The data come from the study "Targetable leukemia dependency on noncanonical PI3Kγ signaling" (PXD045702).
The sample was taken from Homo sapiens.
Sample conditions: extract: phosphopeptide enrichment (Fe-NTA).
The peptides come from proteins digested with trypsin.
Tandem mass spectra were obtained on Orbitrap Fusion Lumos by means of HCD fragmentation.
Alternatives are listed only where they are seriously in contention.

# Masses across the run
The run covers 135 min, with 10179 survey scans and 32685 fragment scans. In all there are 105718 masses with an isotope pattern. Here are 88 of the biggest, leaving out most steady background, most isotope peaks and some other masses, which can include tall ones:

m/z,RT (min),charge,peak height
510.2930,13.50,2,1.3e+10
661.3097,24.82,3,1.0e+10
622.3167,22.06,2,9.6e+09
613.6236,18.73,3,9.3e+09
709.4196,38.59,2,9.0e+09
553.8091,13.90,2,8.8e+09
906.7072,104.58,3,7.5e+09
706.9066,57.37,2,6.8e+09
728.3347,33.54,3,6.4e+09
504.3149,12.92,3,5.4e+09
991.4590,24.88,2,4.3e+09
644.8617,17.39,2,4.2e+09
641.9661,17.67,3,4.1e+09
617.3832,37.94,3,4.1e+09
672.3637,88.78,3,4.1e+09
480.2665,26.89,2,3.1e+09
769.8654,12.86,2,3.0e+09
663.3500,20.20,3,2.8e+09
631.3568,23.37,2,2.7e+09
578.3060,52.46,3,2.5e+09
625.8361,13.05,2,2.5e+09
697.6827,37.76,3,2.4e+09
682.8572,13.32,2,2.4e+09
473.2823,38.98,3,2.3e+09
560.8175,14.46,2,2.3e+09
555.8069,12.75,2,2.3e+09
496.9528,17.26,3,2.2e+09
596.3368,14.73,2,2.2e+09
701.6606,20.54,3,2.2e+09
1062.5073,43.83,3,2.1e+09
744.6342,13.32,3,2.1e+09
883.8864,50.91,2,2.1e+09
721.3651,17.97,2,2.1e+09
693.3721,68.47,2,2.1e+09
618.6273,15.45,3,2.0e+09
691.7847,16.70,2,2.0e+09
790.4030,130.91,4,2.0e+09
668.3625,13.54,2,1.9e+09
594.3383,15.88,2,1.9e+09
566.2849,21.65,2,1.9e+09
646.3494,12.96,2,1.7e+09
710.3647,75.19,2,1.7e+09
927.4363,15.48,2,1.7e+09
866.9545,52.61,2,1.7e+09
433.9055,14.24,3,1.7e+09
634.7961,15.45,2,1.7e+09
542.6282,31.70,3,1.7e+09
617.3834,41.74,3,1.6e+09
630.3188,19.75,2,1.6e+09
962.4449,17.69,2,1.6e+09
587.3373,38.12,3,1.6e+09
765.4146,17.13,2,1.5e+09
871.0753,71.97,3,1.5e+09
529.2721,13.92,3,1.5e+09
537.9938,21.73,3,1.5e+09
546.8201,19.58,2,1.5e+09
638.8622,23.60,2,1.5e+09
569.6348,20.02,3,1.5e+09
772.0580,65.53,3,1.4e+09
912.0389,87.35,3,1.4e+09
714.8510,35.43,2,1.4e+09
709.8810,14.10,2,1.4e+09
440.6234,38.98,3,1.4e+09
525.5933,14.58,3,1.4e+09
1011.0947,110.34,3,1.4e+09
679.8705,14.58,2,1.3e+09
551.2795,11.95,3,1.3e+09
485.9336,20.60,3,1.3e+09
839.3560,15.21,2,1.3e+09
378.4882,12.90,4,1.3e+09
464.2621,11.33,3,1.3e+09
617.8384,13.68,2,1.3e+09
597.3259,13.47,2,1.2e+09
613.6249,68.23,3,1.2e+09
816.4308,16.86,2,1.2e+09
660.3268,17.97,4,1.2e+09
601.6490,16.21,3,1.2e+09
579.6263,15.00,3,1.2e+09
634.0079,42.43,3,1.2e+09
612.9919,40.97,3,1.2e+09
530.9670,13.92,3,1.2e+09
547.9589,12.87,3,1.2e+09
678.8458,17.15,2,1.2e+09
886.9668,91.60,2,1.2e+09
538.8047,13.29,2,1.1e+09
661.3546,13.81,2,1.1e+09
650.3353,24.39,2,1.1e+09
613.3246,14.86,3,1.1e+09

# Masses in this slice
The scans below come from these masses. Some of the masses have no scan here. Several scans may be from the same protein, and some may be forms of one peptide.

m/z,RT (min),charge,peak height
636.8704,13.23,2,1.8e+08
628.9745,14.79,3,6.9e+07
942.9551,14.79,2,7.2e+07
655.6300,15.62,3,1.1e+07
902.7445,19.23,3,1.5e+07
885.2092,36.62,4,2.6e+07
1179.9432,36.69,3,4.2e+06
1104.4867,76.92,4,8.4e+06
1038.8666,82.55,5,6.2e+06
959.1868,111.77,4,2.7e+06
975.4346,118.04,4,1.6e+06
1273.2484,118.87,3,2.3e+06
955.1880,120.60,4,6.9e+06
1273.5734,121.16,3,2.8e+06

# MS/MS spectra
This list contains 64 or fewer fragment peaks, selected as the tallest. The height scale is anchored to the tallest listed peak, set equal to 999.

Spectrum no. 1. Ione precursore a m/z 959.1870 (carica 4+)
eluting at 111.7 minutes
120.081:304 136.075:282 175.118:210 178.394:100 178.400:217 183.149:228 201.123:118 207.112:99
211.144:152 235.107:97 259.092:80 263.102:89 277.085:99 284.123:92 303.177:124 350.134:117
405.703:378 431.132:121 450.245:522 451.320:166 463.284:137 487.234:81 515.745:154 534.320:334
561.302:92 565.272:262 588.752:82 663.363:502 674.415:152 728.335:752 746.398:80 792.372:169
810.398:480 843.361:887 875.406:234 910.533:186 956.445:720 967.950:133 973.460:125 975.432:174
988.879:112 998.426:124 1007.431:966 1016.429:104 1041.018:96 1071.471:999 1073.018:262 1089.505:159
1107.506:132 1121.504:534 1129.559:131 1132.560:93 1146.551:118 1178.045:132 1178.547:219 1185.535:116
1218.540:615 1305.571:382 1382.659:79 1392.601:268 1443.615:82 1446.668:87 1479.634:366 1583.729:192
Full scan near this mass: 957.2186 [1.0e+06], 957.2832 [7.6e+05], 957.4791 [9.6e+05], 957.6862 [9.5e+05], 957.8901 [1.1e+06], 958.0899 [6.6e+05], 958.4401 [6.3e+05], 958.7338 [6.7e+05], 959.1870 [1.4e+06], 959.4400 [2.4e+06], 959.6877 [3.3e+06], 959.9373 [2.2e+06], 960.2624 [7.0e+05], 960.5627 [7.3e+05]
Peptide: (+304.21)-SAAEM(+15.99)YGSVTEHPS(+79.97)PSPLLSSSFDLDYDFQR (0.80); else (+304.21)-SAAEM(+15.99)YGSVTEHPSPS(+79.97)PLLSSSFDLDYDFQR (0.15)
Ion assignments under the best match:
m/z 120.081: Imm-F
m/z 136.075: Imm-Y
m/z 175.118: y1
m/z 183.149: internal PL-CO
m/z 201.123: internal VT
m/z 207.112: internal SF-CO
m/z 211.144: internal PL
m/z 235.107: internal SF
m/z 263.102: internal FD
m/z 277.085: internal EM(+15.99)
m/z 303.177: y2
m/z 350.134: internal SFD
m/z 450.245: y3
m/z 463.284: b2
m/z 534.320: b3
m/z 565.272: y4
m/z 663.363: b4
m/z 728.335: y5
m/z 746.398: b5-CH4SO
m/z 792.372: b12++
m/z 810.398: b5
m/z 843.361: y6
m/z 875.406: b14-H3PO4++
m/z 956.445: y7
m/z 973.460: b6
m/z 1007.431: b16-H2O++
m/z 1016.429: b16++
m/z 1071.471: y8
m/z 1121.504: b18++
m/z 1178.045: b19++
m/z 1178.547: b19++ M+1
m/z 1218.540: y9
m/z 1305.571: y10
m/z 1392.601: y11
m/z 1446.668: b11
m/z 1479.634: y12
m/z 1583.729: b12

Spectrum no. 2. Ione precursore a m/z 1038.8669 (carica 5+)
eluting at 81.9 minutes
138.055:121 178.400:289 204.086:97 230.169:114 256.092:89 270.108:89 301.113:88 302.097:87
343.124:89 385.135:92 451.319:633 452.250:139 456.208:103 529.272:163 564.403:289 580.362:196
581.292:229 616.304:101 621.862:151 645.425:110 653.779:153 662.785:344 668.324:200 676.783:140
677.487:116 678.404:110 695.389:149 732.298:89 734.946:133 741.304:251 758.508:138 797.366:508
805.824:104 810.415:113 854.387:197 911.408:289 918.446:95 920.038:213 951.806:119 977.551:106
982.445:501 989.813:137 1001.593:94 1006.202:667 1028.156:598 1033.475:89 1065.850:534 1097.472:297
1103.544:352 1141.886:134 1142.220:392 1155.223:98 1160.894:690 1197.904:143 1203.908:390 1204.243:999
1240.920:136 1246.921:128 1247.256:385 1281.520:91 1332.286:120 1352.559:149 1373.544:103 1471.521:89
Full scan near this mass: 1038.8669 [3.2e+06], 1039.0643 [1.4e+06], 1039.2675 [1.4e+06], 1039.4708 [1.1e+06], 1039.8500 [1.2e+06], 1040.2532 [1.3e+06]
Peptide: (+304.21)-MES(+79.97)EGGADDSAEEGDLLDDDDNEDRGDDQLELIK(+304.21)DDEK(+304.21) (0.85); else something unlisted (0.15)
Ion assignments:
m/z 451.319: y1
m/z 580.362: y2
m/z 621.862: y5++
m/z 678.404: y6++
m/z 695.389: y3
m/z 732.298: b3
m/z 734.946: y7++
m/z 810.415: y4
m/z 920.038: y10++
m/z 977.551: y11++

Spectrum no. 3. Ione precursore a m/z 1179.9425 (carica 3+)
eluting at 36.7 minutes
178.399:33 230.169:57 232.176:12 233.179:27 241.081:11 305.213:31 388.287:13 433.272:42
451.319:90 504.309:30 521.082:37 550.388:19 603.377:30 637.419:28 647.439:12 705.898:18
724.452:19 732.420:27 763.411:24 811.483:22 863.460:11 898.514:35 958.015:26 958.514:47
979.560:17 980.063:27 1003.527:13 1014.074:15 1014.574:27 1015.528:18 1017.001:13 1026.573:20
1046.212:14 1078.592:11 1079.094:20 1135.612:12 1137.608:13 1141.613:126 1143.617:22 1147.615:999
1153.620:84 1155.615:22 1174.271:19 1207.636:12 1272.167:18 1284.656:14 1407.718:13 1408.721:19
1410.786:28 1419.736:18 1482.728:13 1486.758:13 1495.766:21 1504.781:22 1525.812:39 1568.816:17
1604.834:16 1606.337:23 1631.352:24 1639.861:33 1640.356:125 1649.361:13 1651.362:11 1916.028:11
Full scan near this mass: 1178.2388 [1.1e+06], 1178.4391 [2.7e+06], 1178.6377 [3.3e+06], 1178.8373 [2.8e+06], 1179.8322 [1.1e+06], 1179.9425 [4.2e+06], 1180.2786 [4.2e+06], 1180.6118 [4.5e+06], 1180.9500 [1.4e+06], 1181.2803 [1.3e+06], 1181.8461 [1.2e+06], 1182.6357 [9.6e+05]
Peptide: (+304.21)-QAVEMK(+304.21)N(+0.98)DK(+304.21)S(+79.97)EEEQSSSSVK(+304.21) (0.90)
Ion assignments:
m/z 305.213: tag ion
m/z 433.272: b1
m/z 451.319: y1
m/z 504.309: b2
m/z 550.388: y2
m/z 603.377: b3
m/z 637.419: y3
m/z 705.898: b7++
m/z 724.452: y4
m/z 732.420: b4
m/z 763.411: b8++
m/z 811.483: y5
m/z 863.460: b5
m/z 898.514: y6
m/z 958.015: y12-H3PO4++
m/z 958.514: y12-H3PO4++ M+1
m/z 979.560: b9++
m/z 980.063: b9++ M+1
m/z 1014.074: b10-H3PO4++
m/z 1014.574: b10-H3PO4++ M+1
m/z 1015.528: y13-H3PO4++
m/z 1026.573: y7
m/z 1078.592: b11-H3PO4++
m/z 1079.094: b11-H3PO4++ M+1
m/z 1137.608: y8-H2O
m/z 1155.615: y8
m/z 1174.271: parent-NH3+++
m/z 1207.636: b13-H3PO4++
m/z 1284.656: y9
m/z 1410.786: b7
m/z 1482.728: y11-H3PO4
m/z 1525.812: b8

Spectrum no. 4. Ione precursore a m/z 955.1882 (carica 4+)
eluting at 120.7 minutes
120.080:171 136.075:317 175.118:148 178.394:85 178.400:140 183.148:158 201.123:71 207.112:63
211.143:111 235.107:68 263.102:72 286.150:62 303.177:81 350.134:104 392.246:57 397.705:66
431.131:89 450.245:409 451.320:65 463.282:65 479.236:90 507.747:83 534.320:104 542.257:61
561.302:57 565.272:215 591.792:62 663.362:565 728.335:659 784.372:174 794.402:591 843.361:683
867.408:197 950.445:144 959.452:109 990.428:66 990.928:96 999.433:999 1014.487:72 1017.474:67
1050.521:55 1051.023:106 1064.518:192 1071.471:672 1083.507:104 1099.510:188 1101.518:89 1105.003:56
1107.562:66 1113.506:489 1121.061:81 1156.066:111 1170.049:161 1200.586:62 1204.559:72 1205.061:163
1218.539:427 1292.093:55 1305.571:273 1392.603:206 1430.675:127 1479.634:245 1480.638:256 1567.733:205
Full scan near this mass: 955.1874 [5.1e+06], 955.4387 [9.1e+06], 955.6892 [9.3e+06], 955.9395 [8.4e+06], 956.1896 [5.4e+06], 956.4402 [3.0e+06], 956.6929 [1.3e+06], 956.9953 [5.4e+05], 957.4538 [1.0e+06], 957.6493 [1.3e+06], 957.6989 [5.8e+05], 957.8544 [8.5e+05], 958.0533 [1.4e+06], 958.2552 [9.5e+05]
Peptide: (+304.21)-SAAEMYGSVTEHPS(+79.97)PSPLLSSSFDLDYDFQR (0.85); else (+304.21)-SAAEMYGSVTEHPSPS(+79.97)PLLSSSFDLDYDFQR (0.10)
Ion assignments under the best match:
m/z 120.080: Imm-F
m/z 136.075: Imm-Y
m/z 175.118: y1
m/z 183.148: internal PL-CO
m/z 201.123: internal VT
m/z 207.112: internal SF-CO
m/z 211.143: internal PL
m/z 235.107: internal SF
m/z 263.102: internal FD
m/z 286.150: y2-NH3
m/z 303.177: y2
m/z 350.134: internal SFD
m/z 392.246: b1
m/z 450.245: y3
m/z 463.282: b2
m/z 534.320: b3
m/z 565.272: y4
m/z 663.362: b4
m/z 728.335: y5
m/z 784.372: b12++
m/z 794.402: b5
m/z 843.361: y6
m/z 867.408: b14-H3PO4++
m/z 959.452: b16-H3PO4++
m/z 999.433: b16-H2O++
m/z 1014.487: b7
m/z 1064.518: b18-H3PO4++
m/z 1071.471: y8
m/z 1083.507: b8-H2O
m/z 1101.518: b8
m/z 1113.506: b18++
m/z 1121.061: b19-H3PO4++
m/z 1170.049: b19++
m/z 1200.586: b9
m/z 1204.559: b20-H2O++
m/z 1205.061: b20-H2O++ M+1
m/z 1218.539: y9
m/z 1305.571: y10
m/z 1392.603: y11
m/z 1430.675: b11
m/z 1479.634: y12
m/z 1480.638: y12 M+1
m/z 1567.733: b12

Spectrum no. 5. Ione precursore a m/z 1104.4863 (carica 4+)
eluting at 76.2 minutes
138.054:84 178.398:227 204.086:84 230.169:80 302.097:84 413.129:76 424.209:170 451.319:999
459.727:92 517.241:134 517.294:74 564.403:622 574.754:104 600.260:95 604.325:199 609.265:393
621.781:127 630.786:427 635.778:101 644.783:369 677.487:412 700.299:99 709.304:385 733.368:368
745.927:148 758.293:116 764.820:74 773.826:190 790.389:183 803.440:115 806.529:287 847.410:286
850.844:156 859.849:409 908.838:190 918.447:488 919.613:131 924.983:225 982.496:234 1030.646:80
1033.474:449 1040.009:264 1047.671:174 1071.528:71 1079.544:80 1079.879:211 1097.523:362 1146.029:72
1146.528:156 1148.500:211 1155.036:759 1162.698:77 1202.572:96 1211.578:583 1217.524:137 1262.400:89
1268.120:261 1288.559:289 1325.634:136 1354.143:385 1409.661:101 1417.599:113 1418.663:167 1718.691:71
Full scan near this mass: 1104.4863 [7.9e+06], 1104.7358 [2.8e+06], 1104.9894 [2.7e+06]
Peptide: (+304.21)-M(+15.99)ES(+79.97)EGGADDSAEEGDLLDDDDNEDRGDDQLELIK(+304.21) (0.90); else (+304.21)-M(+15.99)ESEGGADDS(+79.97)AEEGDLLDDDDNEDRGDDQLELIK(+304.21) (0.10)
Ion assignments under the best match:
m/z 302.097: internal ADD
m/z 451.319: y1
m/z 517.294: b2-CH4SO
m/z 564.403: y2
m/z 677.487: y3
m/z 745.927: y10++
m/z 803.440: y11++
m/z 806.529: y4
m/z 919.613: y5
m/z 924.983: y13++
m/z 982.496: y14++
m/z 1030.646: y6-NH3
m/z 1040.009: y15++
m/z 1047.671: y6
m/z 1097.523: y16++
m/z 1146.029: y17-H2O++
m/z 1146.528: y17-NH3++
m/z 1155.036: y17++
m/z 1162.698: y7
m/z 1202.572: y18-H2O++
m/z 1211.578: y18++
m/z 1268.120: y19++
m/z 1325.634: y20++
m/z 1354.143: y21++
m/z 1409.661: y22-H2O++
m/z 1418.663: y22++

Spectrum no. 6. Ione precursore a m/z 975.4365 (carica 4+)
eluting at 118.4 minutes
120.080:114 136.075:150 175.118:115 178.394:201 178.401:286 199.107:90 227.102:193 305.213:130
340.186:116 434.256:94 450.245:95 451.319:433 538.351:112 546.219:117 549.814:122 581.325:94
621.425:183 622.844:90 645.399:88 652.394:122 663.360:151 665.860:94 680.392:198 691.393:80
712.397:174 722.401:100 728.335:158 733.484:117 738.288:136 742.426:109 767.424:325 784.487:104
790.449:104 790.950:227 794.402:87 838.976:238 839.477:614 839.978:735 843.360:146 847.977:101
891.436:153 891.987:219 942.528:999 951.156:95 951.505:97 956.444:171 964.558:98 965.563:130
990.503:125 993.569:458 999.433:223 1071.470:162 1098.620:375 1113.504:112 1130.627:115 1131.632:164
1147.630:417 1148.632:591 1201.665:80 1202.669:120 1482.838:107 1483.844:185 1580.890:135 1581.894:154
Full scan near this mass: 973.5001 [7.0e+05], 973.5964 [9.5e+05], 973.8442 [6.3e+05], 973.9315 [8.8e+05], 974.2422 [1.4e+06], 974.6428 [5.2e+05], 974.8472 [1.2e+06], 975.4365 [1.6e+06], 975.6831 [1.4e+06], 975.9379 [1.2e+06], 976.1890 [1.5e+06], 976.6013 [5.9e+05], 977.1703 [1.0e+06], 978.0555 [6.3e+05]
Peptide: (+304.21)-SAAEMYGS(+79.97)VTEHPS(+79.97)PSPLLSSSFDLDYDFQR picked at isotope +1 (0.15); else (+304.21)-SAAEMYGS(+79.97)VTEHPSPS(+79.97)PLLSSSFDLDYDFQR picked at isotope +1 (0.15); else (+304.21)-SAAEMYGSVTEHPS(+79.97)PS(+79.97)PLLSSSFDLDYDFQR picked at isotope +1 (0.10); else something unlisted (0.60)
Ion assignments under the best match:
m/z 120.080: Imm-F
m/z 136.075: Imm-Y
m/z 175.118: y1
m/z 305.213: tag ion
m/z 450.245: y3
m/z 663.360: b4
m/z 728.335: y5
m/z 794.402: b5
m/z 843.360: y6
m/z 956.444: y7
m/z 999.433: b16-H3PO4++
m/z 1071.470: y8

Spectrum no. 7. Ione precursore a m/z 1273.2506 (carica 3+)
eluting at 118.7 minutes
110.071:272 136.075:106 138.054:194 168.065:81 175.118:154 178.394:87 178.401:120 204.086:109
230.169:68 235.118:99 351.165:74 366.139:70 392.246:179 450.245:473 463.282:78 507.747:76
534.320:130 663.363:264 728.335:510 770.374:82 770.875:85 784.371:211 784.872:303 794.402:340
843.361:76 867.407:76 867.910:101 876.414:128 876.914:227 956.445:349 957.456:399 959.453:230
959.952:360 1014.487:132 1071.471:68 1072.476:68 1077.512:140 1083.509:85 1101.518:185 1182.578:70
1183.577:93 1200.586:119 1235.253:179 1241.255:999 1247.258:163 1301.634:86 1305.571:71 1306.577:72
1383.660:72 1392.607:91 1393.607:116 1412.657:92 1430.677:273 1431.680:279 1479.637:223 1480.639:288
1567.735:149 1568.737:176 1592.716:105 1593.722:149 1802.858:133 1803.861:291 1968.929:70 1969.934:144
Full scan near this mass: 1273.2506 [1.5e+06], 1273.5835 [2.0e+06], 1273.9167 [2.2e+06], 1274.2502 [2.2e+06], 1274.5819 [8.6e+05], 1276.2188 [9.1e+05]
Same neutral mass as scan 4, in a different charge state, but 2 min earlier. A modification may sit on another residue here, which would move the fragments between the two sites. Shared peaks include scan 4's y1, y3, y5, y6, y8, y10, y11 and y12.
Peptide: (+304.21)-SAAEMYGSVTEHPSPS(+79.97)PLLSSSFDLDYDFQR (0.70); else (+304.21)-SAAEMYGSVTEHPS(+79.97)PSPLLSSSFDLDYDFQR (0.25)
Ion assignments under the best match:
m/z 110.071: Imm-H
m/z 136.075: Imm-Y
m/z 175.118: y1
m/z 235.118: internal HP
m/z 392.246: b1
m/z 450.245: y3
m/z 463.282: b2
m/z 534.320: b3
m/z 663.363: b4
m/z 728.335: y5
m/z 784.371: b12++
m/z 784.872: b12++ M+1
m/z 794.402: b5
m/z 843.361: y6
m/z 867.407: b14-H2O++
m/z 867.910: b14-H2O++ M+1
m/z 876.414: b14++
m/z 876.914: b14++ M+1
m/z 956.445: y7
m/z 957.456: b6
m/z 959.453: b16-H3PO4++
m/z 959.952: b16-H3PO4++ M+1
m/z 1014.487: b7
m/z 1071.471: y8
m/z 1072.476: y8 M+1
m/z 1083.509: b8-H2O
m/z 1101.518: b8
m/z 1182.578: b9-H2O
m/z 1183.577: b9-H2O M+1
m/z 1200.586: b9
m/z 1301.634: b10
m/z 1305.571: y10
m/z 1306.577: y10 M+1
m/z 1392.607: y11
m/z 1393.607: y24-H2O++
m/z 1412.657: b11-H2O
m/z 1430.677: b11
m/z 1431.680: b11 M+1
m/z 1479.637: y12
m/z 1480.639: y12 M+1
m/z 1567.735: b12
m/z 1568.737: b12 M+1
m/z 1592.716: y13
m/z 1593.722: y28-H3PO4++
m/z 1802.858: y15
m/z 1968.929: y17-H3PO4
m/z 1969.934: y17-H3PO4 M+1

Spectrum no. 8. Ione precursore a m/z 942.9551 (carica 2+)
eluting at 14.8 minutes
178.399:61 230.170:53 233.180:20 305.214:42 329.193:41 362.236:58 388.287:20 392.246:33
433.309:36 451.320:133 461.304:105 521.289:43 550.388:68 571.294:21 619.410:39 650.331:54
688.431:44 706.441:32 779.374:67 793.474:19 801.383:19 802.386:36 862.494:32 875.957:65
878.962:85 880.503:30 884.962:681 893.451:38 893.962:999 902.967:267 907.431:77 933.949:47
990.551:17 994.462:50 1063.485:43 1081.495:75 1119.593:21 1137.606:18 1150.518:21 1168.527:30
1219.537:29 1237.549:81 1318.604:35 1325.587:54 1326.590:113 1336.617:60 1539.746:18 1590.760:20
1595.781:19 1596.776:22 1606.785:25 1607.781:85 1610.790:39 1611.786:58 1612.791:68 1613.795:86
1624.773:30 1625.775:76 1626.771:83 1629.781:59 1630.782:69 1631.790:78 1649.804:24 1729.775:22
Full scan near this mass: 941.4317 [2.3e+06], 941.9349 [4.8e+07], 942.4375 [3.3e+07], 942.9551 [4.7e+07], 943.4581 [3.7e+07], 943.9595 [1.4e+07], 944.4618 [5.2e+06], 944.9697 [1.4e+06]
Peptide: (+304.21)-SEEEQSSSS(+79.97)VK(+304.21) (0.98)
Ion assignments:
m/z 305.214: tag ion
m/z 392.246: b1
m/z 433.309: y1-H2O
m/z 451.320: y1
m/z 521.289: b2
m/z 550.388: y2
m/z 619.410: y3-H3PO4
m/z 650.331: b3
m/z 706.441: y4-H3PO4
m/z 779.374: b4
m/z 793.474: y5-H3PO4
m/z 880.503: y6-H3PO4
m/z 893.962: parent-H3PO4++
m/z 907.431: b5
m/z 933.949: parent-H2O++
m/z 994.462: b6
m/z 1063.485: b7-H2O
m/z 1081.495: b7
m/z 1137.606: y8-H3PO4
m/z 1150.518: b8-H2O
m/z 1168.527: b8
m/z 1237.549: b9-H3PO4
m/z 1336.617: b10-H3PO4

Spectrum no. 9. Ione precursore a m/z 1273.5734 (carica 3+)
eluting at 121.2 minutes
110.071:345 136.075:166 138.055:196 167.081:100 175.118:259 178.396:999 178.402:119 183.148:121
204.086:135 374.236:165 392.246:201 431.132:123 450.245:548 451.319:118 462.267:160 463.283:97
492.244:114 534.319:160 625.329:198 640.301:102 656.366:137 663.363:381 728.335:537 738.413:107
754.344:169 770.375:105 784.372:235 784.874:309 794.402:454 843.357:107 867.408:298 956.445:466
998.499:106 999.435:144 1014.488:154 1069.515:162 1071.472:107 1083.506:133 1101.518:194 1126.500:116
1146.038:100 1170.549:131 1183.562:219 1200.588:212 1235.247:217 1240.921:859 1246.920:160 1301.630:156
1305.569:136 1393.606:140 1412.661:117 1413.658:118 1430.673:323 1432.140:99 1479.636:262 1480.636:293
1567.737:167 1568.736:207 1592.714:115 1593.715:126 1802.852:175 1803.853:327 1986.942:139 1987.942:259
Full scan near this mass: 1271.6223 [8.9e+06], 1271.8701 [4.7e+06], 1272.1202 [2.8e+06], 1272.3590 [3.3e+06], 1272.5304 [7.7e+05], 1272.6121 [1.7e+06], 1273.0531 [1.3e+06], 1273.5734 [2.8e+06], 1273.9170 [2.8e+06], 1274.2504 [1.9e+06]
Peptide: (+304.21)-SAAEMYGSVTEHPS(+79.97)PSPLLSSSFDLDYDFQR picked at isotope +1 (0.90)
Ion assignments:
m/z 110.071: Imm-H
m/z 136.075: Imm-Y
m/z 175.118: y1
m/z 392.246: b1
m/z 450.245: y3
m/z 463.283: b2
m/z 534.319: b3
m/z 663.363: b4
m/z 728.335: y5
m/z 784.372: b12++
m/z 784.874: b12++ M+1
m/z 794.402: b5
m/z 843.357: y6
m/z 867.408: b14-H3PO4++
m/z 956.445: y7
m/z 999.435: b16-H2O++
m/z 1014.488: b7
m/z 1071.472: y8
m/z 1083.506: b8-H2O
m/z 1101.518: b8
m/z 1200.588: b9
m/z 1301.630: b10
m/z 1305.569: y10
m/z 1393.606: y24-H2O++
m/z 1412.661: b11-H2O
m/z 1413.658: b11-H2O M+1
m/z 1430.673: b11
m/z 1479.636: y12
m/z 1480.636: y12 M+1
m/z 1567.737: b12
m/z 1568.736: b12 M+1
m/z 1592.714: y13
m/z 1593.715: y28-H3PO4++
m/z 1802.852: y15
m/z 1803.853: y15 M+1
m/z 1986.942: y17
m/z 1987.942: y17 M+1

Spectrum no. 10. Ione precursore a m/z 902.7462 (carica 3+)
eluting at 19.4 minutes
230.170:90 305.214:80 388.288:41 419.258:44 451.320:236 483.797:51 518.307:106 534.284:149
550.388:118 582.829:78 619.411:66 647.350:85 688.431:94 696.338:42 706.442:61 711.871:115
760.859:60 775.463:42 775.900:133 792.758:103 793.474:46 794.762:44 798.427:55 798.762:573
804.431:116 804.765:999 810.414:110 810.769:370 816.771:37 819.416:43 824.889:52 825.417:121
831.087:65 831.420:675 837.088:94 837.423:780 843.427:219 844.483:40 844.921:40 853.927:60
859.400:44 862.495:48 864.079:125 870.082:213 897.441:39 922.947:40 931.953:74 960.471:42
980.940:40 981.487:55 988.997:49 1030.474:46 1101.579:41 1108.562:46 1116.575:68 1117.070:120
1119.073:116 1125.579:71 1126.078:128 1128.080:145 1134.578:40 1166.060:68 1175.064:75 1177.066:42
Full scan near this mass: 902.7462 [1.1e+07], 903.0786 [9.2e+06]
Peptide: none found

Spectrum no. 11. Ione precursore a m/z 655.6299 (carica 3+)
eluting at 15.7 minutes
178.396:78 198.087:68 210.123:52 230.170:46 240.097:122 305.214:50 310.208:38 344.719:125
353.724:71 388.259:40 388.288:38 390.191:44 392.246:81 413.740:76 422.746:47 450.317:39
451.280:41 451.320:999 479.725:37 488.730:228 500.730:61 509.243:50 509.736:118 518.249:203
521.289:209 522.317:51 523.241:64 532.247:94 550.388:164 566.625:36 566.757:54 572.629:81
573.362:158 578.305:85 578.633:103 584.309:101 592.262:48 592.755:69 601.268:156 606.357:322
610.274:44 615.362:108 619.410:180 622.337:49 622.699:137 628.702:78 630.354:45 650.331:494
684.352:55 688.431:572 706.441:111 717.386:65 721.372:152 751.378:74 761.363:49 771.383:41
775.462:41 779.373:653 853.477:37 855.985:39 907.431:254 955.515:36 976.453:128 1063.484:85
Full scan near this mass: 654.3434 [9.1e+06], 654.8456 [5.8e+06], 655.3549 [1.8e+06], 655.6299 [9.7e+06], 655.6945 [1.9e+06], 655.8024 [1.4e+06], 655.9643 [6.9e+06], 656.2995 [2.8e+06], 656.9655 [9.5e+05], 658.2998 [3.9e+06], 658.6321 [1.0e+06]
Relative to scan 8, the neutral mass is about 79.97 Da heavier. Recurring here: scan 8's b1, b2, b3, b4, b5, y1 and y2.
Peptide: (+304.21)-SEEEQS(+79.97)SSS(+79.97)VK(+304.21) (0.95)
Ion assignments:
m/z 305.214: tag ion
m/z 310.208: y3-H3PO4++
m/z 353.724: y4-H3PO4++
m/z 392.246: b1
m/z 451.320: y1
m/z 521.289: b2
m/z 550.388: y2
m/z 619.410: y3-H3PO4
m/z 622.337: a3
m/z 650.331: b3
m/z 706.441: y4-H3PO4
m/z 717.386: y3
m/z 751.378: a4
m/z 761.363: b4-H2O
m/z 779.373: b4
m/z 907.431: b5
m/z 976.453: b6-H3PO4
m/z 1063.484: b7-H3PO4

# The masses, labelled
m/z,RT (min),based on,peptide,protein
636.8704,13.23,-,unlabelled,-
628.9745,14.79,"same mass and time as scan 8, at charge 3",(+304.21)-SEEEQSSSS(+79.97)VK(+304.21),HNRNPC
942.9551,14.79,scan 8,(+304.21)-SEEEQSSSS(+79.97)VK(+304.21),HNRNPC
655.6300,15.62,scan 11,(+304.21)-SEEEQS(+79.97)SSS(+79.97)VK(+304.21),HNRNPC
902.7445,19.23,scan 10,unlabelled,-
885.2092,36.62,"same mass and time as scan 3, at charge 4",(+304.21)-QAVEMK(+304.21)N(+0.98)DK(+304.21)S(+79.97)EEEQSSSSVK(+304.21),HNRNPC
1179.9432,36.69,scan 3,(+304.21)-QAVEMK(+304.21)N(+0.98)DK(+304.21)S(+79.97)EEEQSSSSVK(+304.21),HNRNPC
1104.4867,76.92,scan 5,(+304.21)-M(+15.99)ES(+79.97)EGGADDSAEEGDLLDDDDNEDRGDDQLELIK(+304.21) (site uncertain),HNRNPC
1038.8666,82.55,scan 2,(+304.21)-MES(+79.97)EGGADDSAEEGDLLDDDDNEDRGDDQLELIK(+304.21)DDEK(+304.21),HNRNPC
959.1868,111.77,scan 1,(+304.21)-SAAEM(+15.99)YGSVTEHPS(+79.97)PSPLLSSSFDLDYDFQR (site uncertain),HNRNPC
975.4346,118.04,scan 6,(+304.21)-SAAEMYGS(+79.97)VTEHPS(+79.97)PSPLLSSSFDLDYDFQR picked at isotope +1 (only a guess),"HNRNPC, if the peptide is right"
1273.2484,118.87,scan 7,(+304.21)-SAAEMYGSVTEHPSPS(+79.97)PLLSSSFDLDYDFQR (site uncertain),HNRNPC
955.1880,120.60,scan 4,(+304.21)-SAAEMYGSVTEHPS(+79.97)PSPLLSSSFDLDYDFQR (site uncertain),HNRNPC
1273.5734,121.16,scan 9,(+304.21)-SAAEMYGSVTEHPS(+79.97)PSPLLSSSFDLDYDFQR picked at isotope +1,HNRNPC

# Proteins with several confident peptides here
- Scans 1, 2, 3, 4, 5, 7, 8, 9 and 11: 5 peptides of Heterogeneous nuclear ribonucleoproteins C1/C2 (HNRNPC, P07910). These scans cover residues 100-130, 224-243 and 251-288 of its 306 residues. Scan 6 may belong here too.